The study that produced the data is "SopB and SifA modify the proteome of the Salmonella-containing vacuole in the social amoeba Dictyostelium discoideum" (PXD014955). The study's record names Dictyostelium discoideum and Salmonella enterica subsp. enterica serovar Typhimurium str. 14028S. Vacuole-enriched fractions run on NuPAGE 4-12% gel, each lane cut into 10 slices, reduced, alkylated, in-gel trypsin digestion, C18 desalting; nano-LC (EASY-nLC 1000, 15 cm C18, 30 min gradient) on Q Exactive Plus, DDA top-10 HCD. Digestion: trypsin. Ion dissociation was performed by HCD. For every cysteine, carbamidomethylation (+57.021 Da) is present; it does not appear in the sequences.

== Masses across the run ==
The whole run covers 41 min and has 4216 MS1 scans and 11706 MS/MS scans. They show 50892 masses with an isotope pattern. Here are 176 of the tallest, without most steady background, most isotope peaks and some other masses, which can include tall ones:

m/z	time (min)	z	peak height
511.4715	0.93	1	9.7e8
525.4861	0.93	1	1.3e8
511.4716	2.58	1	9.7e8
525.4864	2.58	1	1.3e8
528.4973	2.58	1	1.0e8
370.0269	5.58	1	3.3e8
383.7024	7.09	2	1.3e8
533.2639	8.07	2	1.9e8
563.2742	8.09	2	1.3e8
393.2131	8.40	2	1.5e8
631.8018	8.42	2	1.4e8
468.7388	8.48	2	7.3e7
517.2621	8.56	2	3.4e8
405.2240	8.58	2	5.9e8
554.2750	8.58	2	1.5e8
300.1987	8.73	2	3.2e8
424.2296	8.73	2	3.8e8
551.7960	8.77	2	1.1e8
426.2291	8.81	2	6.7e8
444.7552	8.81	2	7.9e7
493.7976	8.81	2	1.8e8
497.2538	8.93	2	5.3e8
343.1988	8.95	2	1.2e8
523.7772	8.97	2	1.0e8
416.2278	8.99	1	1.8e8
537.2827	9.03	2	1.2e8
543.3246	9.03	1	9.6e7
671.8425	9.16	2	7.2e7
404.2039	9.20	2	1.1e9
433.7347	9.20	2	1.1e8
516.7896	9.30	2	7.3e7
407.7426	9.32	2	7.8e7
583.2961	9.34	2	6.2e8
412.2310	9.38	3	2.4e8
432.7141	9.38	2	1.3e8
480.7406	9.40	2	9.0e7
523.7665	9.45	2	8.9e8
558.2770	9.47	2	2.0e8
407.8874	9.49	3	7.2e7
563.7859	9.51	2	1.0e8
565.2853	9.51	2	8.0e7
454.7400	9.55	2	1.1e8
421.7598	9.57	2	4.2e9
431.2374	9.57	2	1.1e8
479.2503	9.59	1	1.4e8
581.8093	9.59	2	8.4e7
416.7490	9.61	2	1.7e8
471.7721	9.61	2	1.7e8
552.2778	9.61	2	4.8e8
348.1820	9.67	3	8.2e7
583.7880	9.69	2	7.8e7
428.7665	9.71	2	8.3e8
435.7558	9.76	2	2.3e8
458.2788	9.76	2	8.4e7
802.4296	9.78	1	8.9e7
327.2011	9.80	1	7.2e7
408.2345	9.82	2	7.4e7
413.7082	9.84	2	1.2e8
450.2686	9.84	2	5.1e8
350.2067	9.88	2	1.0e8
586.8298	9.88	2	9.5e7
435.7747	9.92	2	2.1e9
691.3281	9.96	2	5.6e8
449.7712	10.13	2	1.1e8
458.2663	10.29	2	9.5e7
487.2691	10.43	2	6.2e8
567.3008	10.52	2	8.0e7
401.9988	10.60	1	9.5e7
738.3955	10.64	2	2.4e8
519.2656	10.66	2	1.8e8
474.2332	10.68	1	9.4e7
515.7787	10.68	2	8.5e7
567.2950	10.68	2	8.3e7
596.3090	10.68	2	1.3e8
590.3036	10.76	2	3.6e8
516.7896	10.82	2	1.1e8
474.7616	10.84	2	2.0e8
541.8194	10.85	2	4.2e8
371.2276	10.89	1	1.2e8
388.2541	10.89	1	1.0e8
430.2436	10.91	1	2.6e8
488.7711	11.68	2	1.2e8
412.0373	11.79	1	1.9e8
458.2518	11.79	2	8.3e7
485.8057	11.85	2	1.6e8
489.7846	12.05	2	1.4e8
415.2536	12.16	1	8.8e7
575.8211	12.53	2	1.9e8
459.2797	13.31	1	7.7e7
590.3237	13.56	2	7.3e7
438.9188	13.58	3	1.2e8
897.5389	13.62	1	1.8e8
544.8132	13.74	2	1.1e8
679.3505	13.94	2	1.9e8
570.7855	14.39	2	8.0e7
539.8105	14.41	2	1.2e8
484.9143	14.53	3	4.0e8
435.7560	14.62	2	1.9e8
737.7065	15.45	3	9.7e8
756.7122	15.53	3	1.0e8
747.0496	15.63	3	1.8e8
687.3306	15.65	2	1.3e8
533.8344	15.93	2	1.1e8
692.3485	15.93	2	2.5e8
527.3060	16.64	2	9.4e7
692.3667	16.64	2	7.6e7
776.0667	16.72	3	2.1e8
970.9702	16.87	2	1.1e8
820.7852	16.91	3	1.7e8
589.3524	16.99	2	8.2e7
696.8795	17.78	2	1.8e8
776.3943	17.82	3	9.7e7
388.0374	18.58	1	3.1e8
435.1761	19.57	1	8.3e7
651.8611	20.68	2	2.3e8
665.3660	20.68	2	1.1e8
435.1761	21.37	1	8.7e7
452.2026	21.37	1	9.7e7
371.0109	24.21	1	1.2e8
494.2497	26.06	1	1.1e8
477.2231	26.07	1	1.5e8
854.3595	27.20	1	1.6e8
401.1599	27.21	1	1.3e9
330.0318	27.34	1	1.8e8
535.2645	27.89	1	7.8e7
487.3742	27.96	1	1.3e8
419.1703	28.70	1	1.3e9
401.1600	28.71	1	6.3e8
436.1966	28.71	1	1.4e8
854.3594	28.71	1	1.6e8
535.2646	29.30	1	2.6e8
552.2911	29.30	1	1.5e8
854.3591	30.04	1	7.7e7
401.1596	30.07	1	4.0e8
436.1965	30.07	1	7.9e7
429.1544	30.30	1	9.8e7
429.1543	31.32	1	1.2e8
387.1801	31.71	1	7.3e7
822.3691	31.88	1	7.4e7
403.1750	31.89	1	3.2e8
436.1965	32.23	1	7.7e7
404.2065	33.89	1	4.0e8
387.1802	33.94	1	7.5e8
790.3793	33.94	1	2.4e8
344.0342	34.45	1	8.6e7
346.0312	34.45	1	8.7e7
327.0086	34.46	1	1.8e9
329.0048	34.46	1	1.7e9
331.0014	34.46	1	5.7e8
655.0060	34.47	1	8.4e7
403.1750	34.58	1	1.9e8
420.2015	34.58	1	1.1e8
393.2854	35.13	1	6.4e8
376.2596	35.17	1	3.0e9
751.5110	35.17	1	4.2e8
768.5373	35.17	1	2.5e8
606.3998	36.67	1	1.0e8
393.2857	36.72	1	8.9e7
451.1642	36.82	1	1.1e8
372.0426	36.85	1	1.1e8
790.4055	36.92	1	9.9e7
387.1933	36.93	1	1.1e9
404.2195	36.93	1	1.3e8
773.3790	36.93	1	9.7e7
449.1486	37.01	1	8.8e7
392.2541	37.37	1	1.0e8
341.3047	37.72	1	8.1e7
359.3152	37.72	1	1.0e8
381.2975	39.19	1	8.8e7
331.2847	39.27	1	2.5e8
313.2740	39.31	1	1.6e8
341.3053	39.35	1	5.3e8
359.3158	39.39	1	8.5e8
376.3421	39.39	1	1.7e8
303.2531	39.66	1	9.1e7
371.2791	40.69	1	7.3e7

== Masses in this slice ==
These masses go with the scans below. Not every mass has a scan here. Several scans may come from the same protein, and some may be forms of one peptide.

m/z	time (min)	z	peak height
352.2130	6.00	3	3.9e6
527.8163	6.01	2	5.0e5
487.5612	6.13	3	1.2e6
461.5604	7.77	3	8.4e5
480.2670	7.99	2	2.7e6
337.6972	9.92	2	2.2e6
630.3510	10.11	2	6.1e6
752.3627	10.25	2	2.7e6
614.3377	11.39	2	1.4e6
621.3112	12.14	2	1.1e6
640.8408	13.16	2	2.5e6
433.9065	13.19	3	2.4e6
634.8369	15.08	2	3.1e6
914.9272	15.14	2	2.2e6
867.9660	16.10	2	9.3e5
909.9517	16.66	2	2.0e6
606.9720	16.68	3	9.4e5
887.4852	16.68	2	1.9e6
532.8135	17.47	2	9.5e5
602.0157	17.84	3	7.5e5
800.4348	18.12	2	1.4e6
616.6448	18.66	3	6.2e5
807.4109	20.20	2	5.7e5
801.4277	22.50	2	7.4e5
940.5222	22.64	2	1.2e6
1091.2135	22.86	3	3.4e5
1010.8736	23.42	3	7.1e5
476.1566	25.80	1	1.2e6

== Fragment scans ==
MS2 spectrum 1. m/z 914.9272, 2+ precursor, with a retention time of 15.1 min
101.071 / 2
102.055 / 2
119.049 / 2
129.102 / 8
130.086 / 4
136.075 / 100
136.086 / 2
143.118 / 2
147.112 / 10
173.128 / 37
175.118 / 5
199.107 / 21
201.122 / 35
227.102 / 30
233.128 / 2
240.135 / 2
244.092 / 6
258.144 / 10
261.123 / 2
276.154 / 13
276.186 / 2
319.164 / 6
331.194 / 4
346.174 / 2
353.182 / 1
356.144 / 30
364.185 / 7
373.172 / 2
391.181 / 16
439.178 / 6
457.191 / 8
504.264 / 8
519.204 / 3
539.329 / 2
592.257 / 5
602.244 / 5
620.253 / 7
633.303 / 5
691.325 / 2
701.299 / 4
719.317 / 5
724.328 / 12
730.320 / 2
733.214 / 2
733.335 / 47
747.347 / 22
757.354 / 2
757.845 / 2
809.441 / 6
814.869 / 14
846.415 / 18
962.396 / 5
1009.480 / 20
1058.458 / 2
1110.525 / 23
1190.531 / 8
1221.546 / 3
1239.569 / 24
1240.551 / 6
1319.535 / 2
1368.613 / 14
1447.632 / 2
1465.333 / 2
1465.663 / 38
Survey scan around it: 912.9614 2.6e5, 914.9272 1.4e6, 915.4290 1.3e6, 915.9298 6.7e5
Best hit: SLYPEETYVNEIDEK (prob. 99%)
Matched peaks:
136.075 → immonium Y
733.335 → y12++
1465.663 → y12
173.128 → a2
201.122 → b2
227.102 → int(PE)
356.144 → int(PEE)
1239.569 → y10
1110.525 → y9
747.347 → y6
199.107 → int(PE-CO)
1009.480 → y8
846.415 → y7
391.181 → y3
814.869 → y13++
1368.613 → y11
276.154 → y2
724.328 → y12-H2O++
147.112 → y1
258.144 → y2-H2O
457.191 → int(PEET)
504.264 → y4
129.102 → y1-H2O
620.253 → int(PEETY)
364.185 → b3
244.092 → int(NE)
633.303 → y5
719.317 → b6
130.086 → y1-NH3
519.204 → int(YPEE)
233.128 → int(YP-CO)
730.320 → y6-NH3
261.123 → int(YP)
691.325 → a6
346.174 → b3-H2O
102.055 → immonium E
373.172 → y3-H2O

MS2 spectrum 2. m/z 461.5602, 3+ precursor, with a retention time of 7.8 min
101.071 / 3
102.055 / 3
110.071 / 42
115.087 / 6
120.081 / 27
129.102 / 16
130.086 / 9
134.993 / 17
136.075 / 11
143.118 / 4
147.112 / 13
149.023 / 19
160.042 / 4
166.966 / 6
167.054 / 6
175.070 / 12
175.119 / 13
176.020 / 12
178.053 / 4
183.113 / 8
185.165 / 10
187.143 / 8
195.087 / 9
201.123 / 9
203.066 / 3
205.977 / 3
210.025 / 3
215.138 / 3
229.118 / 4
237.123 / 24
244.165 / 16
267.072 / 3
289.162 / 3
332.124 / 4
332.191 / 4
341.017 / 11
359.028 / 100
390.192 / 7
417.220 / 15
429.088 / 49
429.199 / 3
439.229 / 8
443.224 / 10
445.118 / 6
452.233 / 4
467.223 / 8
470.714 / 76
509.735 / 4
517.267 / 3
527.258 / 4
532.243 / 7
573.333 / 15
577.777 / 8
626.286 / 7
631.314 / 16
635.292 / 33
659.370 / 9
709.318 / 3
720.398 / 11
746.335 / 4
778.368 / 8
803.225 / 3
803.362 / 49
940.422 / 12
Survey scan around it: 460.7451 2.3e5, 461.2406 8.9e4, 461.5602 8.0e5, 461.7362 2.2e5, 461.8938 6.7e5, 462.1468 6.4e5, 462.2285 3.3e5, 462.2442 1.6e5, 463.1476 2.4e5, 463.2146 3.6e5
Best hit: IDTLHGDVDQNR (prob. 99%)
Matched peaks:
470.714 → y8++
803.362 → y7
110.071 → immonium H
635.292 → y11++
631.314 → y5
417.220 → y3
175.119 → y1
940.422 → y8
201.123 → a2
577.777 → y10++
467.223 → int(DTLH)
532.243 → y4
626.286 → y11-H2O++
746.335 → y6
229.118 → b2
527.258 → y9++
289.162 → y2
101.071 → immonium Q

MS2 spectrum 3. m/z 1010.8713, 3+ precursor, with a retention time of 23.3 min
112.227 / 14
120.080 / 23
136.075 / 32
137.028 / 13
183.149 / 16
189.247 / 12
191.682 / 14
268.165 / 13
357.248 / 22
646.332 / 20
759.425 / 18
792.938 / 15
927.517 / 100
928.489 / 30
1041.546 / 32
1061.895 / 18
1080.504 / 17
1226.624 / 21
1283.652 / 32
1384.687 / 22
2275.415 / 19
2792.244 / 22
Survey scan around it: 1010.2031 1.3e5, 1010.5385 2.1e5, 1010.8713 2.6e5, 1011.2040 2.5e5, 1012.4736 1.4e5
Best hit: GYGPIYSIASAPGLILATGNANPALSSDPIK via the M+2 peak (prob. 90%)
Matched peaks:
927.517 → y9
1283.652 → y13
136.075 → immonium Y
1041.546 → y10
357.248 → y3
1384.687 → y14
1226.624 → y12
646.332 → y6
759.425 → y7
268.165 → int(GPI)

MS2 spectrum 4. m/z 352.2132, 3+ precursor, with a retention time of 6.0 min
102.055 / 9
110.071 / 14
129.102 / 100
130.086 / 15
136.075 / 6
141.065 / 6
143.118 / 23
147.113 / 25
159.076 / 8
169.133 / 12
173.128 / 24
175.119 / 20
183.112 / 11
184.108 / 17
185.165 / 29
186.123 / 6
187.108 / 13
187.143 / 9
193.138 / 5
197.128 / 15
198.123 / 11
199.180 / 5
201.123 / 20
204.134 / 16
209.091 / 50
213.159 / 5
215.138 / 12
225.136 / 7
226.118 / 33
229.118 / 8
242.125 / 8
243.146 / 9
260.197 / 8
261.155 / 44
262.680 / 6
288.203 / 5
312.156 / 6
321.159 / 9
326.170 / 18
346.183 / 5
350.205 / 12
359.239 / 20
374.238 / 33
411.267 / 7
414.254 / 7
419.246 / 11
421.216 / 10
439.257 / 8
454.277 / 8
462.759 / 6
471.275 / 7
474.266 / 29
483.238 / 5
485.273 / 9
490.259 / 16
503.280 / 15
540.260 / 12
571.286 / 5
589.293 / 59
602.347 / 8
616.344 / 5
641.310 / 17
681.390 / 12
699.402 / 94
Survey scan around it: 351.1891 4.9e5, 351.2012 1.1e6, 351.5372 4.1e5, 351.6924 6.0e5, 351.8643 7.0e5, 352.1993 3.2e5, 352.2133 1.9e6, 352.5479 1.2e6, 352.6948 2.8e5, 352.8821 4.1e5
Best hit: INKPVEIGGK (prob. 99%)
Matched peaks:
129.102 → y1-H2O
699.402 → y7
261.155 → y3
374.238 → y4
147.113 → y1
326.170 → int(PVE)
204.134 → y2
130.086 → y1-NH3
503.280 → y5
187.108 → y2-NH3
681.390 → b6
350.205 → y7++
102.055 → immonium E
485.273 → y5-H2O
243.146 → y3-H2O
602.347 → y6
439.257 → int(PVEI)
414.254 → y8++
471.275 → y9++
186.123 → y2-H2O
462.759 → y9-NH3++

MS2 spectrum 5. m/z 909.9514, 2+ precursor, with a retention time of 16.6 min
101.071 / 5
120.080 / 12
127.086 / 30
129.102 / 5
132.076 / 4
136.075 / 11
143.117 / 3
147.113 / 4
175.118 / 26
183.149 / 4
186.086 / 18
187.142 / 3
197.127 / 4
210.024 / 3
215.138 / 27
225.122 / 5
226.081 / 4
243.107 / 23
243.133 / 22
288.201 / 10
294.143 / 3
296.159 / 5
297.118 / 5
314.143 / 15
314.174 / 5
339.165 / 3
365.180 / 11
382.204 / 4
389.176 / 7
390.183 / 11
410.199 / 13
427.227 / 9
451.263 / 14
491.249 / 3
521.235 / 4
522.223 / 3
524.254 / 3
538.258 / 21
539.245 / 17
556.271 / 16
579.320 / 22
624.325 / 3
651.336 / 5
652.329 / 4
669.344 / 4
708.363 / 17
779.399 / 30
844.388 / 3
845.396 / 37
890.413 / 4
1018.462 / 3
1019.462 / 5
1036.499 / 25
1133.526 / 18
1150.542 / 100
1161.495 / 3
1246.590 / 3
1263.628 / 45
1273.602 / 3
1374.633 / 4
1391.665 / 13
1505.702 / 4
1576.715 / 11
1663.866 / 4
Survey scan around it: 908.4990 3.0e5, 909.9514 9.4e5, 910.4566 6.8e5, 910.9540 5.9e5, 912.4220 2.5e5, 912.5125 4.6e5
Best hit: ELANQINQEAEQYLR (prob. 99%)
Matched peaks:
1150.542 → y9
1263.628 → y10
779.399 → y6
215.138 → a2
175.118 → y1
1036.499 → y8
243.107 → int(NQ)
579.320 → y4
243.133 → b2
538.258 → b5-H2O
186.086 → int(AN)
1133.526 → y9-NH3
708.363 → y5
539.245 → b5-NH3
556.271 → b5
314.143 → int(ANQ)
451.263 → y3
410.199 → b4-H2O
136.075 → immonium Y
288.201 → y2
427.227 → int(LANQ)
1019.462 → y8-NH3
651.336 → b6-H2O
101.071 → immonium Q
225.122 → b2-H2O
296.159 → b3-H2O
652.329 → b6-NH3
1246.590 → y10-NH3

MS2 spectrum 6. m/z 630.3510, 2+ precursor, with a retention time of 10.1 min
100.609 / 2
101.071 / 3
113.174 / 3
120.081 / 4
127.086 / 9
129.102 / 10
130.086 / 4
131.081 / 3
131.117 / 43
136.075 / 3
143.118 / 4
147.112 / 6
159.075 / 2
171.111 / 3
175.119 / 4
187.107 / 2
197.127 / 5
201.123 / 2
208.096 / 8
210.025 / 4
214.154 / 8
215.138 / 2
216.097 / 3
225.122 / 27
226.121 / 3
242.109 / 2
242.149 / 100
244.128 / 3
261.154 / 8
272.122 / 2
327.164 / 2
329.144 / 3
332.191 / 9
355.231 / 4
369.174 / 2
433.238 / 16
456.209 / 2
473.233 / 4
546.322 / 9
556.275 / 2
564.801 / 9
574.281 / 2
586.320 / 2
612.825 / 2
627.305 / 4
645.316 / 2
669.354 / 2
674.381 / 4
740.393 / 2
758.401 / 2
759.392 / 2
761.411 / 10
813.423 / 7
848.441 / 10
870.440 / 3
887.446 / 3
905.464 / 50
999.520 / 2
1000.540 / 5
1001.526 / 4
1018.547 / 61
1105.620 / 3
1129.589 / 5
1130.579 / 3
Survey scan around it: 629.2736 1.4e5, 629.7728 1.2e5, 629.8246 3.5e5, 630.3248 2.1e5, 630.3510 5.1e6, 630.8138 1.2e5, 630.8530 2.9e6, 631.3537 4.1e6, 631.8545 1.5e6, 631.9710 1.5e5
Best hit: LQIGSSQLTANK (prob. 99%)
Matched peaks:
242.149 → b2
1018.547 → y10
905.464 → y9
225.122 → b2-NH3
433.238 → y4
129.102 → y1-H2O
848.441 → y8
761.411 → y7
564.801 → y11-H2O++
332.191 → y3
546.322 → y5
214.154 → a2
261.154 → y2
147.112 → y1
197.127 → int(LT-H2O)
1000.540 → y10-H2O
1129.589 → y11-NH3
1001.526 → y10-NH3
355.231 → b3
130.086 → y1-NH3
674.381 → y6
143.118 → int(IG-CO)
101.071 → immonium Q
887.446 → y9-H2O
216.097 → int(SQ)
171.111 → int(IG)
244.128 → y2-NH3
215.138 → int(LT)
586.320 → b6

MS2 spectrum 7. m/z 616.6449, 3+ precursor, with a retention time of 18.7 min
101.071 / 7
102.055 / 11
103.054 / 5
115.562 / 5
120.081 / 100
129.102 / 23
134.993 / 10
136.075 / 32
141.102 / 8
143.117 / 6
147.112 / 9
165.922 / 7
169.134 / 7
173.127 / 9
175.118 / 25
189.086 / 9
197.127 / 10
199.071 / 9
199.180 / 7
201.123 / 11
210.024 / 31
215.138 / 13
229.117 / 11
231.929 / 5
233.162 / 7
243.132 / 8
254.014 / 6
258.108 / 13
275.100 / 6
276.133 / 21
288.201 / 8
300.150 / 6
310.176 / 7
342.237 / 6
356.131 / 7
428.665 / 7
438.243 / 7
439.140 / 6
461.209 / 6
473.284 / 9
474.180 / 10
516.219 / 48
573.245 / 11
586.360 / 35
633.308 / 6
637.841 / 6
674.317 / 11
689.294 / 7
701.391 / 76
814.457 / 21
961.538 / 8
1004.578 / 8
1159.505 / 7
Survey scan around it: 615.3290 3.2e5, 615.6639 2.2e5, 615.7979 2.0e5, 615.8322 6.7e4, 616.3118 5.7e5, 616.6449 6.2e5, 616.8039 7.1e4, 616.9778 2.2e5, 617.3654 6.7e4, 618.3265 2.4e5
Best hit: SEQEVPSEFLDINAIR via the M+1 peak (prob. 99%)
Matched peaks:
120.081 → immonium F
701.391 → y6
586.360 → y5
175.118 → y1
814.457 → y7
258.108 → int(EQ)
573.245 → b5
201.123 → int(EV-CO)
102.055 → immonium E
229.117 → int(EV)
474.180 → b4
197.127 → int(VP)
473.284 → y4
189.086 → a2
199.071 → b2-H2O
961.538 → y8
288.201 → y2
169.134 → int(VP-CO)
101.071 → immonium Q
637.841 → y11++

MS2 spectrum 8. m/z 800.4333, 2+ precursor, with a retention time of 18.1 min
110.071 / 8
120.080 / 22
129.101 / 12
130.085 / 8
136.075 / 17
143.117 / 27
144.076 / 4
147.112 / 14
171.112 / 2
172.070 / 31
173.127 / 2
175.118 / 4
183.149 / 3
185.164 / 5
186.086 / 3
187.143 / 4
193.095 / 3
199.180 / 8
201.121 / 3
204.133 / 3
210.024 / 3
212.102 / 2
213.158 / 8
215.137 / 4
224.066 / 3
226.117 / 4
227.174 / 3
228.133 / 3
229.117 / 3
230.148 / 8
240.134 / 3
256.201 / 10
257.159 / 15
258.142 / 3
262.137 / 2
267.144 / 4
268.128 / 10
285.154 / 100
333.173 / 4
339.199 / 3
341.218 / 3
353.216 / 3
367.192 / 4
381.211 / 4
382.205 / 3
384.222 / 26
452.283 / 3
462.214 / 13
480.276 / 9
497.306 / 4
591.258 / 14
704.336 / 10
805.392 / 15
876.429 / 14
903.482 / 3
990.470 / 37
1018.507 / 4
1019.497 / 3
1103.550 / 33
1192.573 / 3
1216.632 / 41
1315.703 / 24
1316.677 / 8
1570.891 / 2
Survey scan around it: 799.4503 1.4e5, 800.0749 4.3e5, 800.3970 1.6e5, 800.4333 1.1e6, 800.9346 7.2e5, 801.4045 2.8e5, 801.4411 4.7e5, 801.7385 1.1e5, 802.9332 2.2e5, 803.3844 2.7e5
Best hit: NGLVLLNATLEEADK (prob. 99%)
Matched peaks:
285.154 → b3
1216.632 → y11
990.470 → y9
1103.550 → y10
172.070 → b2
143.117 → int(GL-CO)
384.222 → b4
1315.703 → y12
257.159 → a3
805.392 → y7
147.112 → y1
591.258 → y5
876.429 → y8
462.214 → y4
129.101 → y1-H2O
268.128 → b3-NH3
704.336 → y6
480.276 → b5-NH3
130.085 → y1-NH3
213.158 → int(LV)
199.180 → int(LL-CO)
185.164 → int(LV-CO)
187.143 → int(TL-CO)
215.137 → int(TL)
367.192 → b4-NH3
333.173 → y3
497.306 → b5
267.144 → b3-H2O
144.076 → a2
227.174 → int(LL)
186.086 → int(NA)
228.133 → int(LN)
341.218 → int(LLN)
262.137 → y2
171.112 → int(GL)

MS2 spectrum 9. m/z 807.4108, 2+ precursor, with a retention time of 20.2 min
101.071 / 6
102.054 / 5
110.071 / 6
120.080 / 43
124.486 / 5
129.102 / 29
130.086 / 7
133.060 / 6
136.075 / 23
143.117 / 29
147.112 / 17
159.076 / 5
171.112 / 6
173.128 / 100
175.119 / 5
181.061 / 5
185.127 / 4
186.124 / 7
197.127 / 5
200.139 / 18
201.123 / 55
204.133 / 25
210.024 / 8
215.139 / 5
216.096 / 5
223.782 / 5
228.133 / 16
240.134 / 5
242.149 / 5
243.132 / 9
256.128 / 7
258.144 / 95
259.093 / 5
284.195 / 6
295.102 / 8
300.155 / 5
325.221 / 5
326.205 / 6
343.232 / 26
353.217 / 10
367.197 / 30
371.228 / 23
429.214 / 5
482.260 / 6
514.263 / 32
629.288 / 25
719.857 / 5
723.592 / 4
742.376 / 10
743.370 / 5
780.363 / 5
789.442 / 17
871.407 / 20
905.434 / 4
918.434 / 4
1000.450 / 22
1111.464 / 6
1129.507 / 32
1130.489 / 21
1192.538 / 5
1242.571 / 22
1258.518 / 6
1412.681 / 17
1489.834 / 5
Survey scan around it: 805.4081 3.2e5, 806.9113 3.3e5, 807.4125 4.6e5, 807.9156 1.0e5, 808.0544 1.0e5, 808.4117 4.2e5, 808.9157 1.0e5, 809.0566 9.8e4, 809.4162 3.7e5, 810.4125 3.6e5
Best hit: SIGLLEEEIDFYGK via the M+1 peak (prob. 99%)
Matched peaks:
173.128 → a2
258.144 → b3
201.123 → b2
120.080 → immonium F
514.263 → y4
1129.507 → y9
367.197 → y3
143.117 → int(IG-CO)
129.102 → y1-H2O
343.232 → a4
204.133 → y2
629.288 → y5
371.228 → b4
136.075 → immonium Y
1000.450 → y8
1242.571 → y10
871.407 → y7
147.112 → y1
1412.681 → y12
353.217 → b4-H2O
742.376 → y6
243.132 → int(LE)
186.124 → y2-H2O
130.086 → y1-NH3
171.112 → int(IG)
284.195 → int(IGL)
240.134 → b3-H2O
259.093 → int(EE)
215.139 → int(LE-CO)
102.054 → immonium E

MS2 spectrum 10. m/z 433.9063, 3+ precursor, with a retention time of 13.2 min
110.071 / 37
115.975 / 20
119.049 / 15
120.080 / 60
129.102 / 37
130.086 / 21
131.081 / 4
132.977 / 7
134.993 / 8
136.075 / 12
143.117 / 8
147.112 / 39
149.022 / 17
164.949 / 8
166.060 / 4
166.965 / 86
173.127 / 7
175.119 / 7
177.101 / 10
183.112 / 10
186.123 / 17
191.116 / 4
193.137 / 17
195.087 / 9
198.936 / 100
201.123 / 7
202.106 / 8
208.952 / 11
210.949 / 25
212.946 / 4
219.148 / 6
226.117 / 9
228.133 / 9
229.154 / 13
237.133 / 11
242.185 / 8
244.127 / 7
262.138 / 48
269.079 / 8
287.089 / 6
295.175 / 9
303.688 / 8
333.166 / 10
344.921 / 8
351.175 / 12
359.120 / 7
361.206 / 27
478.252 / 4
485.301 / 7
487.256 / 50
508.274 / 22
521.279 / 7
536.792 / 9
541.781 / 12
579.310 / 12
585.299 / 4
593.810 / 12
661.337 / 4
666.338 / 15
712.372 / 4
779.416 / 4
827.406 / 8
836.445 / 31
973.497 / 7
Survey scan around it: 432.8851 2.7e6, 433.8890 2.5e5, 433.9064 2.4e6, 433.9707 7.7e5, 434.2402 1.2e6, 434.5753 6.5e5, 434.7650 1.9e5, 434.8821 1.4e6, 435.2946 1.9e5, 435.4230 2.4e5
Best hit: LNVHGLSAFVDK (prob. 99%)
Matched peaks:
120.080 → immonium F
487.256 → y9++
262.138 → y2
147.112 → y1
110.071 → immonium H
129.102 → y1-H2O
836.445 → y8
361.206 → y3
508.274 → y4
130.086 → y1-NH3
666.338 → y6
351.175 → int(NVH)
593.810 → y11++
579.310 → y5
237.133 → int(VH)
183.112 → int(LS-H2O)
195.087 → int(HG)
536.792 → y10++
228.133 → b2
973.497 → y9
201.123 → int(LS)
244.127 → y2-H2O
521.279 → b5
173.127 → int(LS-CO)
585.299 → y11-NH3++
478.252 → y9-H2O++

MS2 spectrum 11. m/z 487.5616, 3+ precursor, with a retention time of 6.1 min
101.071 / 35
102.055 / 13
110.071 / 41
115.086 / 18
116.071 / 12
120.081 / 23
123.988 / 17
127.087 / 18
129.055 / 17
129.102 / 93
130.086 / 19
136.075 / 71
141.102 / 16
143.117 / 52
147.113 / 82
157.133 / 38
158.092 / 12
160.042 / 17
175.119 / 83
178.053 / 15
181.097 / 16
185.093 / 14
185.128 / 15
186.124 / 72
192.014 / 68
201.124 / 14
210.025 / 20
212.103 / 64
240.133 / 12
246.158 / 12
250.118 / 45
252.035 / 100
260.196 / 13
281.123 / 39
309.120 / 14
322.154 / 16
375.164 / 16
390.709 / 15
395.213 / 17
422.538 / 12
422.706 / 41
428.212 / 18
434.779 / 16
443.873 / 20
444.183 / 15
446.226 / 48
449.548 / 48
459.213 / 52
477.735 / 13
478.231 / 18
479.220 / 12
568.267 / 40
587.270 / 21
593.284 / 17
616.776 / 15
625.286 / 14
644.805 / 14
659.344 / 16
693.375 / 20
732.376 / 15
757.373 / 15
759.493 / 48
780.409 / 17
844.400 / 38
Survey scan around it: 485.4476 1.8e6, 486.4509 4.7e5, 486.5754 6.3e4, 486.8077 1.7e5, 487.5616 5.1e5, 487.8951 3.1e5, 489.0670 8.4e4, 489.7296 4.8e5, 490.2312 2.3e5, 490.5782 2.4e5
Best hit: GGPNYQSGLQHM[+15.9949]R (prob. 99%)
Matched peaks:
175.119 → y1
136.075 → immonium Y
212.103 → b3
459.213 → y3
449.548 → y11+++
110.071 → immonium H
422.706 → y7++
568.267 → y9++
844.400 → y7
101.071 → immonium Q
587.270 → y4
693.375 → y6-CH4SO
395.213 → y3-CH4SO
780.409 → y7-CH4SO
322.154 → y2
375.164 → int(PNY)
757.373 → y6
390.709 → y7-CH4SO++
616.776 → y10-NH3++
625.286 → y10++
309.120 → b4-NH3
477.735 → y8-H2O++
158.092 → y1-NH3

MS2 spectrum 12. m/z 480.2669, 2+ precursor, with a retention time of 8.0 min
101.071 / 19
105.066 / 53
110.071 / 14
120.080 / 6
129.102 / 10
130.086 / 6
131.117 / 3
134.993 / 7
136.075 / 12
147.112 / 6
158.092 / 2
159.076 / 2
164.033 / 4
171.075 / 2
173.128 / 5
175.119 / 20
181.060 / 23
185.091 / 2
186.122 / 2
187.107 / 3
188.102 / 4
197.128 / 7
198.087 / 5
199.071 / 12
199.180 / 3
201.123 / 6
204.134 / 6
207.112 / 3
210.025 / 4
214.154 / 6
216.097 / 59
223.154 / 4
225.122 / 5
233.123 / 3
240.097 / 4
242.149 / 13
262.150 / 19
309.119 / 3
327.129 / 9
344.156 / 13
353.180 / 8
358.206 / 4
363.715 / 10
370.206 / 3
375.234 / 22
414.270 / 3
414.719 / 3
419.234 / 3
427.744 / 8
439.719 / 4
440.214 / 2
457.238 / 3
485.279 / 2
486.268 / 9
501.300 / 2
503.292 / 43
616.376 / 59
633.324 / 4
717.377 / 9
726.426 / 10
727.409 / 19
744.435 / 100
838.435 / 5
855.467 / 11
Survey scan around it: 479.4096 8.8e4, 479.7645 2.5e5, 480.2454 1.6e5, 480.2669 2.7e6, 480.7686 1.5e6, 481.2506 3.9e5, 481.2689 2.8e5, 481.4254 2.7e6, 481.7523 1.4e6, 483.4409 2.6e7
Best hit: SQQLQLSR (prob. 99%)
Matched peaks:
744.435 → y6
616.376 → y5
216.097 → b2
503.292 → y4
375.234 → y3
175.119 → y1
262.150 → y2
101.071 → immonium Q
727.409 → y6-NH3
344.156 → b3
242.149 → int(QL)
199.071 → b2-NH3
855.467 → y7-NH3
726.426 → y6-H2O
363.715 → y6-H2O++
327.129 → b3-NH3
486.268 → y4-NH3
427.744 → y7-H2O++
201.123 → int(LS)
214.154 → int(QL-CO)
173.128 → int(LS-CO)
198.087 → b2-H2O
188.102 → a2
358.206 → y3-NH3
457.238 → b4
370.206 → int(QQL)
485.279 → y4-H2O
158.092 → y1-NH3
440.214 → b4-NH3

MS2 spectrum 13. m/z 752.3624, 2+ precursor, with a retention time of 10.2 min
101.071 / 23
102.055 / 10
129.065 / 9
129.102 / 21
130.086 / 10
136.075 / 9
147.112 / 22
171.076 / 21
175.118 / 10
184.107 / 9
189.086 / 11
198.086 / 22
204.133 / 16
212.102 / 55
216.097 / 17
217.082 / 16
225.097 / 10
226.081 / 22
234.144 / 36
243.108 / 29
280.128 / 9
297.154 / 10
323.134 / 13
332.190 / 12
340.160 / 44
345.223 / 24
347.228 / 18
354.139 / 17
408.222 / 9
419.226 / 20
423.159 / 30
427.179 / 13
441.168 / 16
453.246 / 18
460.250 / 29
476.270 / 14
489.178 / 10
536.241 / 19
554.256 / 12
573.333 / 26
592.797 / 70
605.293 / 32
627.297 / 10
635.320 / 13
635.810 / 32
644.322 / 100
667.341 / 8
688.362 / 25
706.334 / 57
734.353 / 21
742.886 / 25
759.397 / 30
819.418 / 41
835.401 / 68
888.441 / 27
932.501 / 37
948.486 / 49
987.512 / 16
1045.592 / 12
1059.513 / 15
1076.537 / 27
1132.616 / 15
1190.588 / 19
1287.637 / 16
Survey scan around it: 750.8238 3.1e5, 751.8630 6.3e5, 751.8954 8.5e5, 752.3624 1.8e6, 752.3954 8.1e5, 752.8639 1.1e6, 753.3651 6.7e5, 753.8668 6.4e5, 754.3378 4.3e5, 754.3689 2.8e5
Best hit: TDPNQLTEEEISK (prob. 99%)
Matched peaks:
644.322 → y11++
835.401 → y7
948.486 → y8
340.160 → int(PNQ)
234.144 → y2
635.810 → y11-NH3++
1076.537 → y9
101.071 → immonium Q
147.112 → y1
734.353 → y6
129.102 → y1-H2O
1190.588 → y10
453.246 → int(PNQL)
347.228 → y3
217.082 → b2
1287.637 → y11
1059.513 → y9-NH3
476.270 → y4
635.320 → y11-H2O++
189.086 → a2
489.178 → int(TEEE)
102.055 → immonium E
130.086 → y1-NH3

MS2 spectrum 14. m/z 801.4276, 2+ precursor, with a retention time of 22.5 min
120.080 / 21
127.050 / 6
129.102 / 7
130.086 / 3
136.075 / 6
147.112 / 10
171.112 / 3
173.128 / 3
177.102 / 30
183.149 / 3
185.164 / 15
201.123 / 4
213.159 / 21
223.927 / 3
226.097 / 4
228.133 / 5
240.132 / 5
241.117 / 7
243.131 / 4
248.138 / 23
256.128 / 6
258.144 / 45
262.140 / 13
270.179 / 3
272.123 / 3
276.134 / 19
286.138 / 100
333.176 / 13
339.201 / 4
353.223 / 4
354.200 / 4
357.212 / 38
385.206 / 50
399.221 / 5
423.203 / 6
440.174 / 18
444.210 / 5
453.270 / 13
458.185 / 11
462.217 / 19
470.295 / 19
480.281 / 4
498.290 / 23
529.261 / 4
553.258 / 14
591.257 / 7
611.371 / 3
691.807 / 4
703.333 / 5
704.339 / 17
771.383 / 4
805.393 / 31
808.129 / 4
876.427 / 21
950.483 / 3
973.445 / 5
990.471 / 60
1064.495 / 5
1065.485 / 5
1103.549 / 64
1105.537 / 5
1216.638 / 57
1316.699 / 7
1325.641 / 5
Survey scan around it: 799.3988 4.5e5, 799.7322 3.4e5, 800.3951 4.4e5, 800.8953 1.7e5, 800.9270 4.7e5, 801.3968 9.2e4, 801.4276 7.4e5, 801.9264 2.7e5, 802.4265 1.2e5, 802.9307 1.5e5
Best hit: N[+0.9840]GLVLLNATLEEADK via the M+1 peak (prob. 90%)
Matched peaks:
286.138 → b3
1103.549 → y10
990.471 → y9
1216.638 → y11
385.206 → b4
258.144 → a3
357.212 → a4
805.393 → y7
498.290 → b5
876.427 → y8
213.159 → int(LV)
470.295 → a5
462.217 → y4
704.339 → y6
185.164 → int(LV-CO)
262.140 → y2
333.176 → y3
147.112 → y1
129.102 → y1-H2O
591.257 → y5
228.133 → int(LN)
444.210 → y4-H2O
973.445 → y9-NH3
243.131 → int(LE)
480.281 → b5-H2O
270.179 → int(GLV)
130.086 → y1-NH3
171.112 → int(GL)
611.371 → b6

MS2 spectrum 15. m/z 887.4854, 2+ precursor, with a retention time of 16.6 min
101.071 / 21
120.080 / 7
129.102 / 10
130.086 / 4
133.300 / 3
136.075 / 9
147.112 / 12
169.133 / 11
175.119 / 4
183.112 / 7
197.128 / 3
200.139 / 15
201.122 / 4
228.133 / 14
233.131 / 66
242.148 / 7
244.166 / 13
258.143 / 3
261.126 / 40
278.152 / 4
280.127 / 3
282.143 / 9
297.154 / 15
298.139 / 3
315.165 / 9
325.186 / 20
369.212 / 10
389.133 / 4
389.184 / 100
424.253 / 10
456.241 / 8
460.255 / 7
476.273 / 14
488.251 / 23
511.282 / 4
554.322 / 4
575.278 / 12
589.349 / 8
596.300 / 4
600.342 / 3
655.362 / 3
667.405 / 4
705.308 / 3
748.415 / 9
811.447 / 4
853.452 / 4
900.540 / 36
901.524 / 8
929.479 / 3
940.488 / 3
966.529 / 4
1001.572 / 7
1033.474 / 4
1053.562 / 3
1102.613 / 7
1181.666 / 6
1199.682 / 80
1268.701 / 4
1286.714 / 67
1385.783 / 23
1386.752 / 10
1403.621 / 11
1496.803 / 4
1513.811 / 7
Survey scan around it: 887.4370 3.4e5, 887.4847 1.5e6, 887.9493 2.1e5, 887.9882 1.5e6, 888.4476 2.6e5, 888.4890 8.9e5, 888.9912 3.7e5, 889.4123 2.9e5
Best hit: M[+15.9949]IQVSPTTPTLIELSK (prob. 99%)
Matched peaks:
389.184 → b3
1199.682 → y11
1286.714 → y12
233.131 → a2
261.126 → b2
900.540 → y8
1385.783 → y13
488.251 → b4
101.071 → immonium Q
325.186 → b3-CH4SO
297.154 → int(QVS-H2O)
200.139 → int(QV-CO)
228.133 → int(QV)
476.273 → y4
575.278 → b5
147.112 → y1
129.102 → y1-H2O
424.253 → b4-CH4SO
315.165 → int(QVS)
748.415 → y14-H2O++
589.349 → y5
460.255 → a4
183.112 → int(LS-H2O)
1001.572 → y9
242.148 → int(IQ)
1181.666 → y11-H2O
511.282 → b5-CH4SO
1496.803 → y14-NH3
130.086 → y1-NH3
1268.701 → y12-H2O
201.122 → int(LS)
600.342 → y11++
197.128 → b2-CH4SO

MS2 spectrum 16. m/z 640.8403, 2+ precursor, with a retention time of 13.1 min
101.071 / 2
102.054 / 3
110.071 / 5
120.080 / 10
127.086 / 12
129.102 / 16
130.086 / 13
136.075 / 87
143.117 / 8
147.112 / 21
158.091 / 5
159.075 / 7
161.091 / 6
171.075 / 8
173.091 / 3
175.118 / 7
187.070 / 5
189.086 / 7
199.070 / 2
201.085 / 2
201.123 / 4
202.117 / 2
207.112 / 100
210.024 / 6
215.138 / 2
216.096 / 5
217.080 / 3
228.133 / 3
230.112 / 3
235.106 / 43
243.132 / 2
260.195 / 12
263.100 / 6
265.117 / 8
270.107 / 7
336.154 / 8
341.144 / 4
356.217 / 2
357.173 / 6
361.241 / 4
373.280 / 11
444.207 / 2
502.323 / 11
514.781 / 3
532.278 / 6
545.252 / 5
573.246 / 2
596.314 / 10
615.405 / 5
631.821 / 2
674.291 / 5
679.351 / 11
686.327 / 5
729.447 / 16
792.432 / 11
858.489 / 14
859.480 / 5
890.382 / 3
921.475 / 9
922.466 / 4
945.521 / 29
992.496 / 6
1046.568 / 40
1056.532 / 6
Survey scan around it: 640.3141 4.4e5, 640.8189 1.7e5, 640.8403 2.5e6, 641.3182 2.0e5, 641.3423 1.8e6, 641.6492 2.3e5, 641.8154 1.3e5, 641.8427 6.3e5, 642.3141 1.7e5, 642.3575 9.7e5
Best hit: AYTSENIELLK (prob. 99%)
Matched peaks:
207.112 → a2
136.075 → immonium Y
235.106 → b2
1046.568 → y9
945.521 → y8
147.112 → y1
729.447 → y6
129.102 → y1-H2O
858.489 → y7
130.086 → y1-NH3
260.195 → y2
373.280 → y3
502.323 → y4
596.314 → y10-H2O++
336.154 → b3
171.075 → int(TS-H2O)
265.117 → int(YT)
189.086 → int(TS)
357.173 → int(ENI)
161.091 → int(TS-CO)
615.405 → y5
228.133 → int(NI)
102.054 → immonium E
514.781 → y9-H2O++
890.382 → b8-H2O
217.080 → int(SE)
356.217 → int(IEL)
199.070 → int(SE-H2O)
215.138 → int(IE-CO)
243.132 → int(IE)
444.207 → int(SENI)

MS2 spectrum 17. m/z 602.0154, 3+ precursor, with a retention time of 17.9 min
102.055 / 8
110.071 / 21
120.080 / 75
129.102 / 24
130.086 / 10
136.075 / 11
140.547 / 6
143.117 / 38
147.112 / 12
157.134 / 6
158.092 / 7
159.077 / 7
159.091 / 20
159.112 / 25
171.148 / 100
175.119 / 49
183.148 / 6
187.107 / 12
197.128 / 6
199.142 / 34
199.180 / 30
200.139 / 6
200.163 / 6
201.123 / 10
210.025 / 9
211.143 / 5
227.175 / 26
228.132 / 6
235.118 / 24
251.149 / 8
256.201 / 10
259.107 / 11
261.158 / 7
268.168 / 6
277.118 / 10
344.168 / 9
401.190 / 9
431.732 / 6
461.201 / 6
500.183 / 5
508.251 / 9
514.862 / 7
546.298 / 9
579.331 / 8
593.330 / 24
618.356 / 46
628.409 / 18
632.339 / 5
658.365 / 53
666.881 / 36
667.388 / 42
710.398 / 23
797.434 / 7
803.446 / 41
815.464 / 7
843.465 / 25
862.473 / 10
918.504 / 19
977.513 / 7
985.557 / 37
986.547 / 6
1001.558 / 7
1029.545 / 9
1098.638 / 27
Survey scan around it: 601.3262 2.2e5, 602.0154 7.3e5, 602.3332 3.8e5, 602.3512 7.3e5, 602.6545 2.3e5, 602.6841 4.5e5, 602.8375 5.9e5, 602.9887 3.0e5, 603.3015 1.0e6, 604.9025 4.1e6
Best hit: VVSVSPHLDIEGLVIAR (prob. 99%)
Matched peaks:
171.148 → a2
658.365 → y12-NH3++
175.119 → y1
618.356 → y11++
667.388 → y12++ isotope
803.446 → y15++
985.557 → y9
666.881 → y12++
199.142 → b2
1098.638 → y10
159.112 → int(VS-CO)
235.118 → int(PH)
710.398 → y13++
110.071 → immonium H
628.409 → y6
187.107 → int(VS)
102.055 → immonium E
251.149 → int(HL)
815.464 → b16++
158.092 → y1-NH3
268.168 → b3-H2O

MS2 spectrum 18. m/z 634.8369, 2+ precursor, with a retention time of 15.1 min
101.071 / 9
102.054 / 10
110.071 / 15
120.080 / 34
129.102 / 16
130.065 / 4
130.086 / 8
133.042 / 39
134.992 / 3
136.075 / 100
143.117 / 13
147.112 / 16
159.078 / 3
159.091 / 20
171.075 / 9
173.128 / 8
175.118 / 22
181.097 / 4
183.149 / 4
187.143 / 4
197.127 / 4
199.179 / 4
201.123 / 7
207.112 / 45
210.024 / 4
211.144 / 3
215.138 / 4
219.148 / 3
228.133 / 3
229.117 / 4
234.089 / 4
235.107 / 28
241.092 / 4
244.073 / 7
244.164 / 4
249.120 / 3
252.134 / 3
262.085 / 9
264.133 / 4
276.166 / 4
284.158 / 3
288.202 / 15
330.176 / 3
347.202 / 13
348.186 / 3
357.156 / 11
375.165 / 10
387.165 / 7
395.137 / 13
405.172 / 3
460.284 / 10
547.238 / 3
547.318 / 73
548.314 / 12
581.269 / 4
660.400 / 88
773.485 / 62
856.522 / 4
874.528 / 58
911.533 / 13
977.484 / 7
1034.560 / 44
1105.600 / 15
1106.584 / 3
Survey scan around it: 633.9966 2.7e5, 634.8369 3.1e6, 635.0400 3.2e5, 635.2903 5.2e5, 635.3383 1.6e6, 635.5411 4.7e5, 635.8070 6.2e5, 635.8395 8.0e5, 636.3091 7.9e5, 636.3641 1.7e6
Best hit: YACTLISLATR (prob. 99%)
Matched peaks:
136.075 → immonium Y
660.400 → y6
547.318 → y5
773.485 → y7
874.528 → y8
207.112 → a2
1034.560 → y9
133.042 → immonium C(cam)
235.107 → b2
175.118 → y1
1105.600 → y10
395.137 → b3
347.202 → y3
357.156 → int(CTL-H2O)
460.284 → y4
375.165 → int(CTL)
262.085 → int(CT)
173.128 → int(IS-CO)
244.073 → int(CT-H2O)
201.123 → int(IS)
276.166 → y2
187.143 → int(TL-CO)
234.089 → int(CT-CO)
197.127 → int(TL-H2O)
215.138 → int(TL)
856.522 → y8-H2O
330.176 → y3-NH3

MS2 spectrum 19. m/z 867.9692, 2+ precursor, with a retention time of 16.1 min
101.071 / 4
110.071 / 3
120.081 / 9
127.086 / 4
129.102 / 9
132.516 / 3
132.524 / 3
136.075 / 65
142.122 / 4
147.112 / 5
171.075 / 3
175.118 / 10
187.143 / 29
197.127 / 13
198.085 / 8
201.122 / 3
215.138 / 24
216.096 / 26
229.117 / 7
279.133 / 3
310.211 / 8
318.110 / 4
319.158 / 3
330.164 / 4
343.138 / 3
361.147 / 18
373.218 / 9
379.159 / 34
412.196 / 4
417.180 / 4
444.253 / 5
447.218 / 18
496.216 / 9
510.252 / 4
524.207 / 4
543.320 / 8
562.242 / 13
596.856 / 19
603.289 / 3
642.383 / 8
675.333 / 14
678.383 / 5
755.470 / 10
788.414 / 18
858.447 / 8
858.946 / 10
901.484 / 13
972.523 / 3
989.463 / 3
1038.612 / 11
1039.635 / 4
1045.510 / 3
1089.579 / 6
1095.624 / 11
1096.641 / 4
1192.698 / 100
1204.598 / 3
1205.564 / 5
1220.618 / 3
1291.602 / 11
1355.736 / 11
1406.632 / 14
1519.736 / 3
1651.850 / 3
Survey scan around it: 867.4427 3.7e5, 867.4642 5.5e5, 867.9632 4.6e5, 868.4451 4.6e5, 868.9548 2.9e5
Best hit: QSYYPGPSVLVVAPTR via the M+1 peak (prob. 99%)
Matched peaks:
1192.698 → y12
136.075 → immonium Y
379.159 → b3
216.096 → b2
596.856 → y12++
361.147 → b3-H2O
1038.612 → y10
755.470 → y7
858.946 → p-NH3++
175.118 → y1
373.218 → y3
642.383 → y6
858.447 → p-H2O++
543.320 → y5
198.085 → b2-H2O
678.383 → y13++
444.253 → y4
524.207 → b4-H2O
101.071 → a1

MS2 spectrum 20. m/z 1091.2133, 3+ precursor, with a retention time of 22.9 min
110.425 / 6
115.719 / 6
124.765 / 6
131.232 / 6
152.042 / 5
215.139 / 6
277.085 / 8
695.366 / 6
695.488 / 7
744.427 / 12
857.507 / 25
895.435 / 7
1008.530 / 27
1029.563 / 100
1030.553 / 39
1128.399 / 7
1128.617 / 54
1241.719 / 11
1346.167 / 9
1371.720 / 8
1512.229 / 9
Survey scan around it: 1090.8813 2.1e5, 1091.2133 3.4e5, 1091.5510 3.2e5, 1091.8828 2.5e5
Best hit: AGALGTSHSILSNNSLDDM[+15.9949]ELVGDLTNLLQR via the M+1 peak (prob. 55%)
Matched peaks:
1029.563 → y9
1128.617 → y10
1008.530 → b11
857.507 → y7
744.427 → y6
1241.719 → y11
895.435 → b10

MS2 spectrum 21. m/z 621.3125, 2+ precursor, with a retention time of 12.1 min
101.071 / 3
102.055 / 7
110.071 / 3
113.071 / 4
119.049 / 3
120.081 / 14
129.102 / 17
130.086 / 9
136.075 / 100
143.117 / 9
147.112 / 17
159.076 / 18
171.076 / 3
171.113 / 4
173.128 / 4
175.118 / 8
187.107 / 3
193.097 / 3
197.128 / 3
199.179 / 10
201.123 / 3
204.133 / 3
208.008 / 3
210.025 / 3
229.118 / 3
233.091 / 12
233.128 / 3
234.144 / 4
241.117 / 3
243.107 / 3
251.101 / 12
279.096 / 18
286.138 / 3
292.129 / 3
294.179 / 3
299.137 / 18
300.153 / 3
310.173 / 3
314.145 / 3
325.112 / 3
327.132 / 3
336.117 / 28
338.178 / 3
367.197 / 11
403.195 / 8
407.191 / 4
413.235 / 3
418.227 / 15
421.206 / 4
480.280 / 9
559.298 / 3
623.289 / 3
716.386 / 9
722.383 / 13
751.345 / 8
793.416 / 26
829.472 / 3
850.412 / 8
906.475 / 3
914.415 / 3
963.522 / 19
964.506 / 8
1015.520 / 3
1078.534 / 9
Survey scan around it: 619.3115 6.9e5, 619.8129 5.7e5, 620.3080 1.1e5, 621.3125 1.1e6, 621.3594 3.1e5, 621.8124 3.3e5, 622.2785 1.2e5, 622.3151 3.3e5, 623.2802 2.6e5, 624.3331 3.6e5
Best hit: YDGLANQLGYK (prob. 99%)
Matched peaks:
136.075 → immonium Y
336.117 → b3
793.416 → y7
963.522 → y9
279.096 → b2
147.112 → y1
129.102 → y1-H2O
722.383 → y6
251.101 → a2
367.197 → y3
1078.534 → y10
480.280 → y4
130.086 → y1-NH3
143.117 → int(GL-CO)
171.113 → int(GL)
286.138 → int(DGL)
314.145 → int(ANQ)
101.071 → immonium Q
243.107 → int(NQ)
310.173 → y2

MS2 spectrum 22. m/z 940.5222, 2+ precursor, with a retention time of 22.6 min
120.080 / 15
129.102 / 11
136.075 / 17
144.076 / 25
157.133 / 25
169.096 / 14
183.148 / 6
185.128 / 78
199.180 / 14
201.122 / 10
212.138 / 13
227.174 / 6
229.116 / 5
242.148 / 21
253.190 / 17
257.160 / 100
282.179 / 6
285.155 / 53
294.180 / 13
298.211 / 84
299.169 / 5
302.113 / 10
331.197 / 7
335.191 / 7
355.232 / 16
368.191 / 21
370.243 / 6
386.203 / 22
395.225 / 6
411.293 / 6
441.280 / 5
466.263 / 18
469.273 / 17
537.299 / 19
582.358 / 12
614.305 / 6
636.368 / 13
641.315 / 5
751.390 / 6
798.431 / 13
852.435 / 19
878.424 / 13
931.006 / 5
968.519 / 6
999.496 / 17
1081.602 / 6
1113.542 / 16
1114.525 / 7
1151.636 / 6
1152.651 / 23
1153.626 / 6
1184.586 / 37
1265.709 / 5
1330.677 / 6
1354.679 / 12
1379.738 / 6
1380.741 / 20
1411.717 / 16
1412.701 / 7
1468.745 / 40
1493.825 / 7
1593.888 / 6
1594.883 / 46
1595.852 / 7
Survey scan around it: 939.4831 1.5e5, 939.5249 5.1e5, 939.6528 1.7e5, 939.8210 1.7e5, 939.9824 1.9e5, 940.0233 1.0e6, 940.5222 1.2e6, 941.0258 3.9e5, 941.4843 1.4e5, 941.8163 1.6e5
Best hit: ALLIGGGIANFTDVAATFK via the M+1 peak (prob. 99%)
Matched peaks:
298.211 → b3
185.128 → b2
285.155 → int(IGGG)
1468.745 → y15
1184.586 → y11
157.133 → a2
242.148 → int(GIA)
852.435 → y8
537.299 → y5
466.263 → y4
999.496 → y9
1113.542 → y10
1411.717 → y14
120.080 → immonium F
199.180 → int(LL-CO)
636.368 → y6
294.180 → y2
1354.679 → y13
582.358 → b7
129.102 → y1-H2O
227.174 → int(LL)
411.293 → b4
751.390 → y7
395.225 → y3
299.169 → int(IAN)
931.006 → p-H2O++

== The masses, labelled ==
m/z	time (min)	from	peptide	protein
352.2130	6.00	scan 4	INKPVEIGGK	ATP citrate synthase (Q54YA2)
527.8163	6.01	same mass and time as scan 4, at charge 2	INKPVEIGGK	ATP citrate synthase (Q54YA2)
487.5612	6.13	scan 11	GGPNYQSGLQHM[+15.9949]R	ATP citrate synthase (Q54YA2)
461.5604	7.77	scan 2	IDTLHGDVDQNR	RNA helicase (Q54CB8)
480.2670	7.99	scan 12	SQQLQLSR	RNA helicase (Q54CB8)
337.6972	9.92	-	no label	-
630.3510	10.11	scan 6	LQIGSSQLTANK	RNA helicase (Q54CB8)
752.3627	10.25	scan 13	TDPNQLTEEEISK	fthS
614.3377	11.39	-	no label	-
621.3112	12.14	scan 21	YDGLANQLGYK	mhisS
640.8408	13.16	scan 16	AYTSENIELLK	fthS
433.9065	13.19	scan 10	LNVHGLSAFVDK	sort1
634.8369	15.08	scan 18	YACTLISLATR	ATP citrate synthase (Q54YA2)
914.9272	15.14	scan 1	SLYPEETYVNEIDEK	ATP citrate synthase (Q54YA2)
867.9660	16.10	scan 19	QSYYPGPSVLVVAPTR via the M+1 peak	RNA helicase (Q54CB8)
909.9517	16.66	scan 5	ELANQINQEAEQYLR	RNA helicase (Q54CB8)
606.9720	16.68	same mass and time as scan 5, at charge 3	ELANQINQEAEQYLR	RNA helicase (Q54CB8)
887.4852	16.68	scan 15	M[+15.9949]IQVSPTTPTLIELSK	ATP citrate synthase (Q54YA2)
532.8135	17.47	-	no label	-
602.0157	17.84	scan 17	VVSVSPHLDIEGLVIAR	sort1
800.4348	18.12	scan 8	NGLVLLNATLEEADK	ATP citrate synthase (Q54YA2)
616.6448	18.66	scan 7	SEQEVPSEFLDINAIR via the M+1 peak	RNA helicase (Q54CB8)
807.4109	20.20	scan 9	SIGLLEEEIDFYGK via the M+1 peak	fthS
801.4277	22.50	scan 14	N[+0.9840]GLVLLNATLEEADK via the M+1 peak	ATP citrate synthase (Q54YA2)
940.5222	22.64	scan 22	ALLIGGGIANFTDVAATFK via the M+1 peak	ATP citrate synthase (Q54YA2)
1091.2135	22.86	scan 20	AGALGTSHSILSNNSLDDM[+15.9949]ELVGDLTNLLQR via the M+1 peak (uncertain)	RNA helicase (Q54CB8), if the peptide is right
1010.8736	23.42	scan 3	GYGPIYSIASAPGLILATGNANPALSSDPIK via the M+2 peak	sort1
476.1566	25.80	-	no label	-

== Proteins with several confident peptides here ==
- Scans 1, 4, 8, 11, 14, 15, 18 and 22: 7 peptides of ATP citrate synthase (DDB_G0278341, Q54YA2). These scans cover residues 32-47, 73-87, 93-102, 250-264, 324-334, 342-360 and 385-397 of its 450 residues.
- Scans 2, 5, 6, 7, 12 and 19: 6 peptides of RNA helicase (DDB_G0293064, Q54CB8). These scans cover residues 207-237, 254-261, 345-356, 417-428 and 515-530 of its 573 residues. Scan 20 may belong here too.
- Scans 3, 10 and 17: 3 peptides of PDZ domain-containing protein (sort1, Q54GL5). These scans cover residues 127-143, 393-404 and 407-437 of its 771 residues.
- Scans 9, 13 and 16: 3 peptides of formate--tetrahydrofolate ligase (fthS, Q54G53). These scans cover residues 36-49, 206-218 and 423-433 of its 638 residues.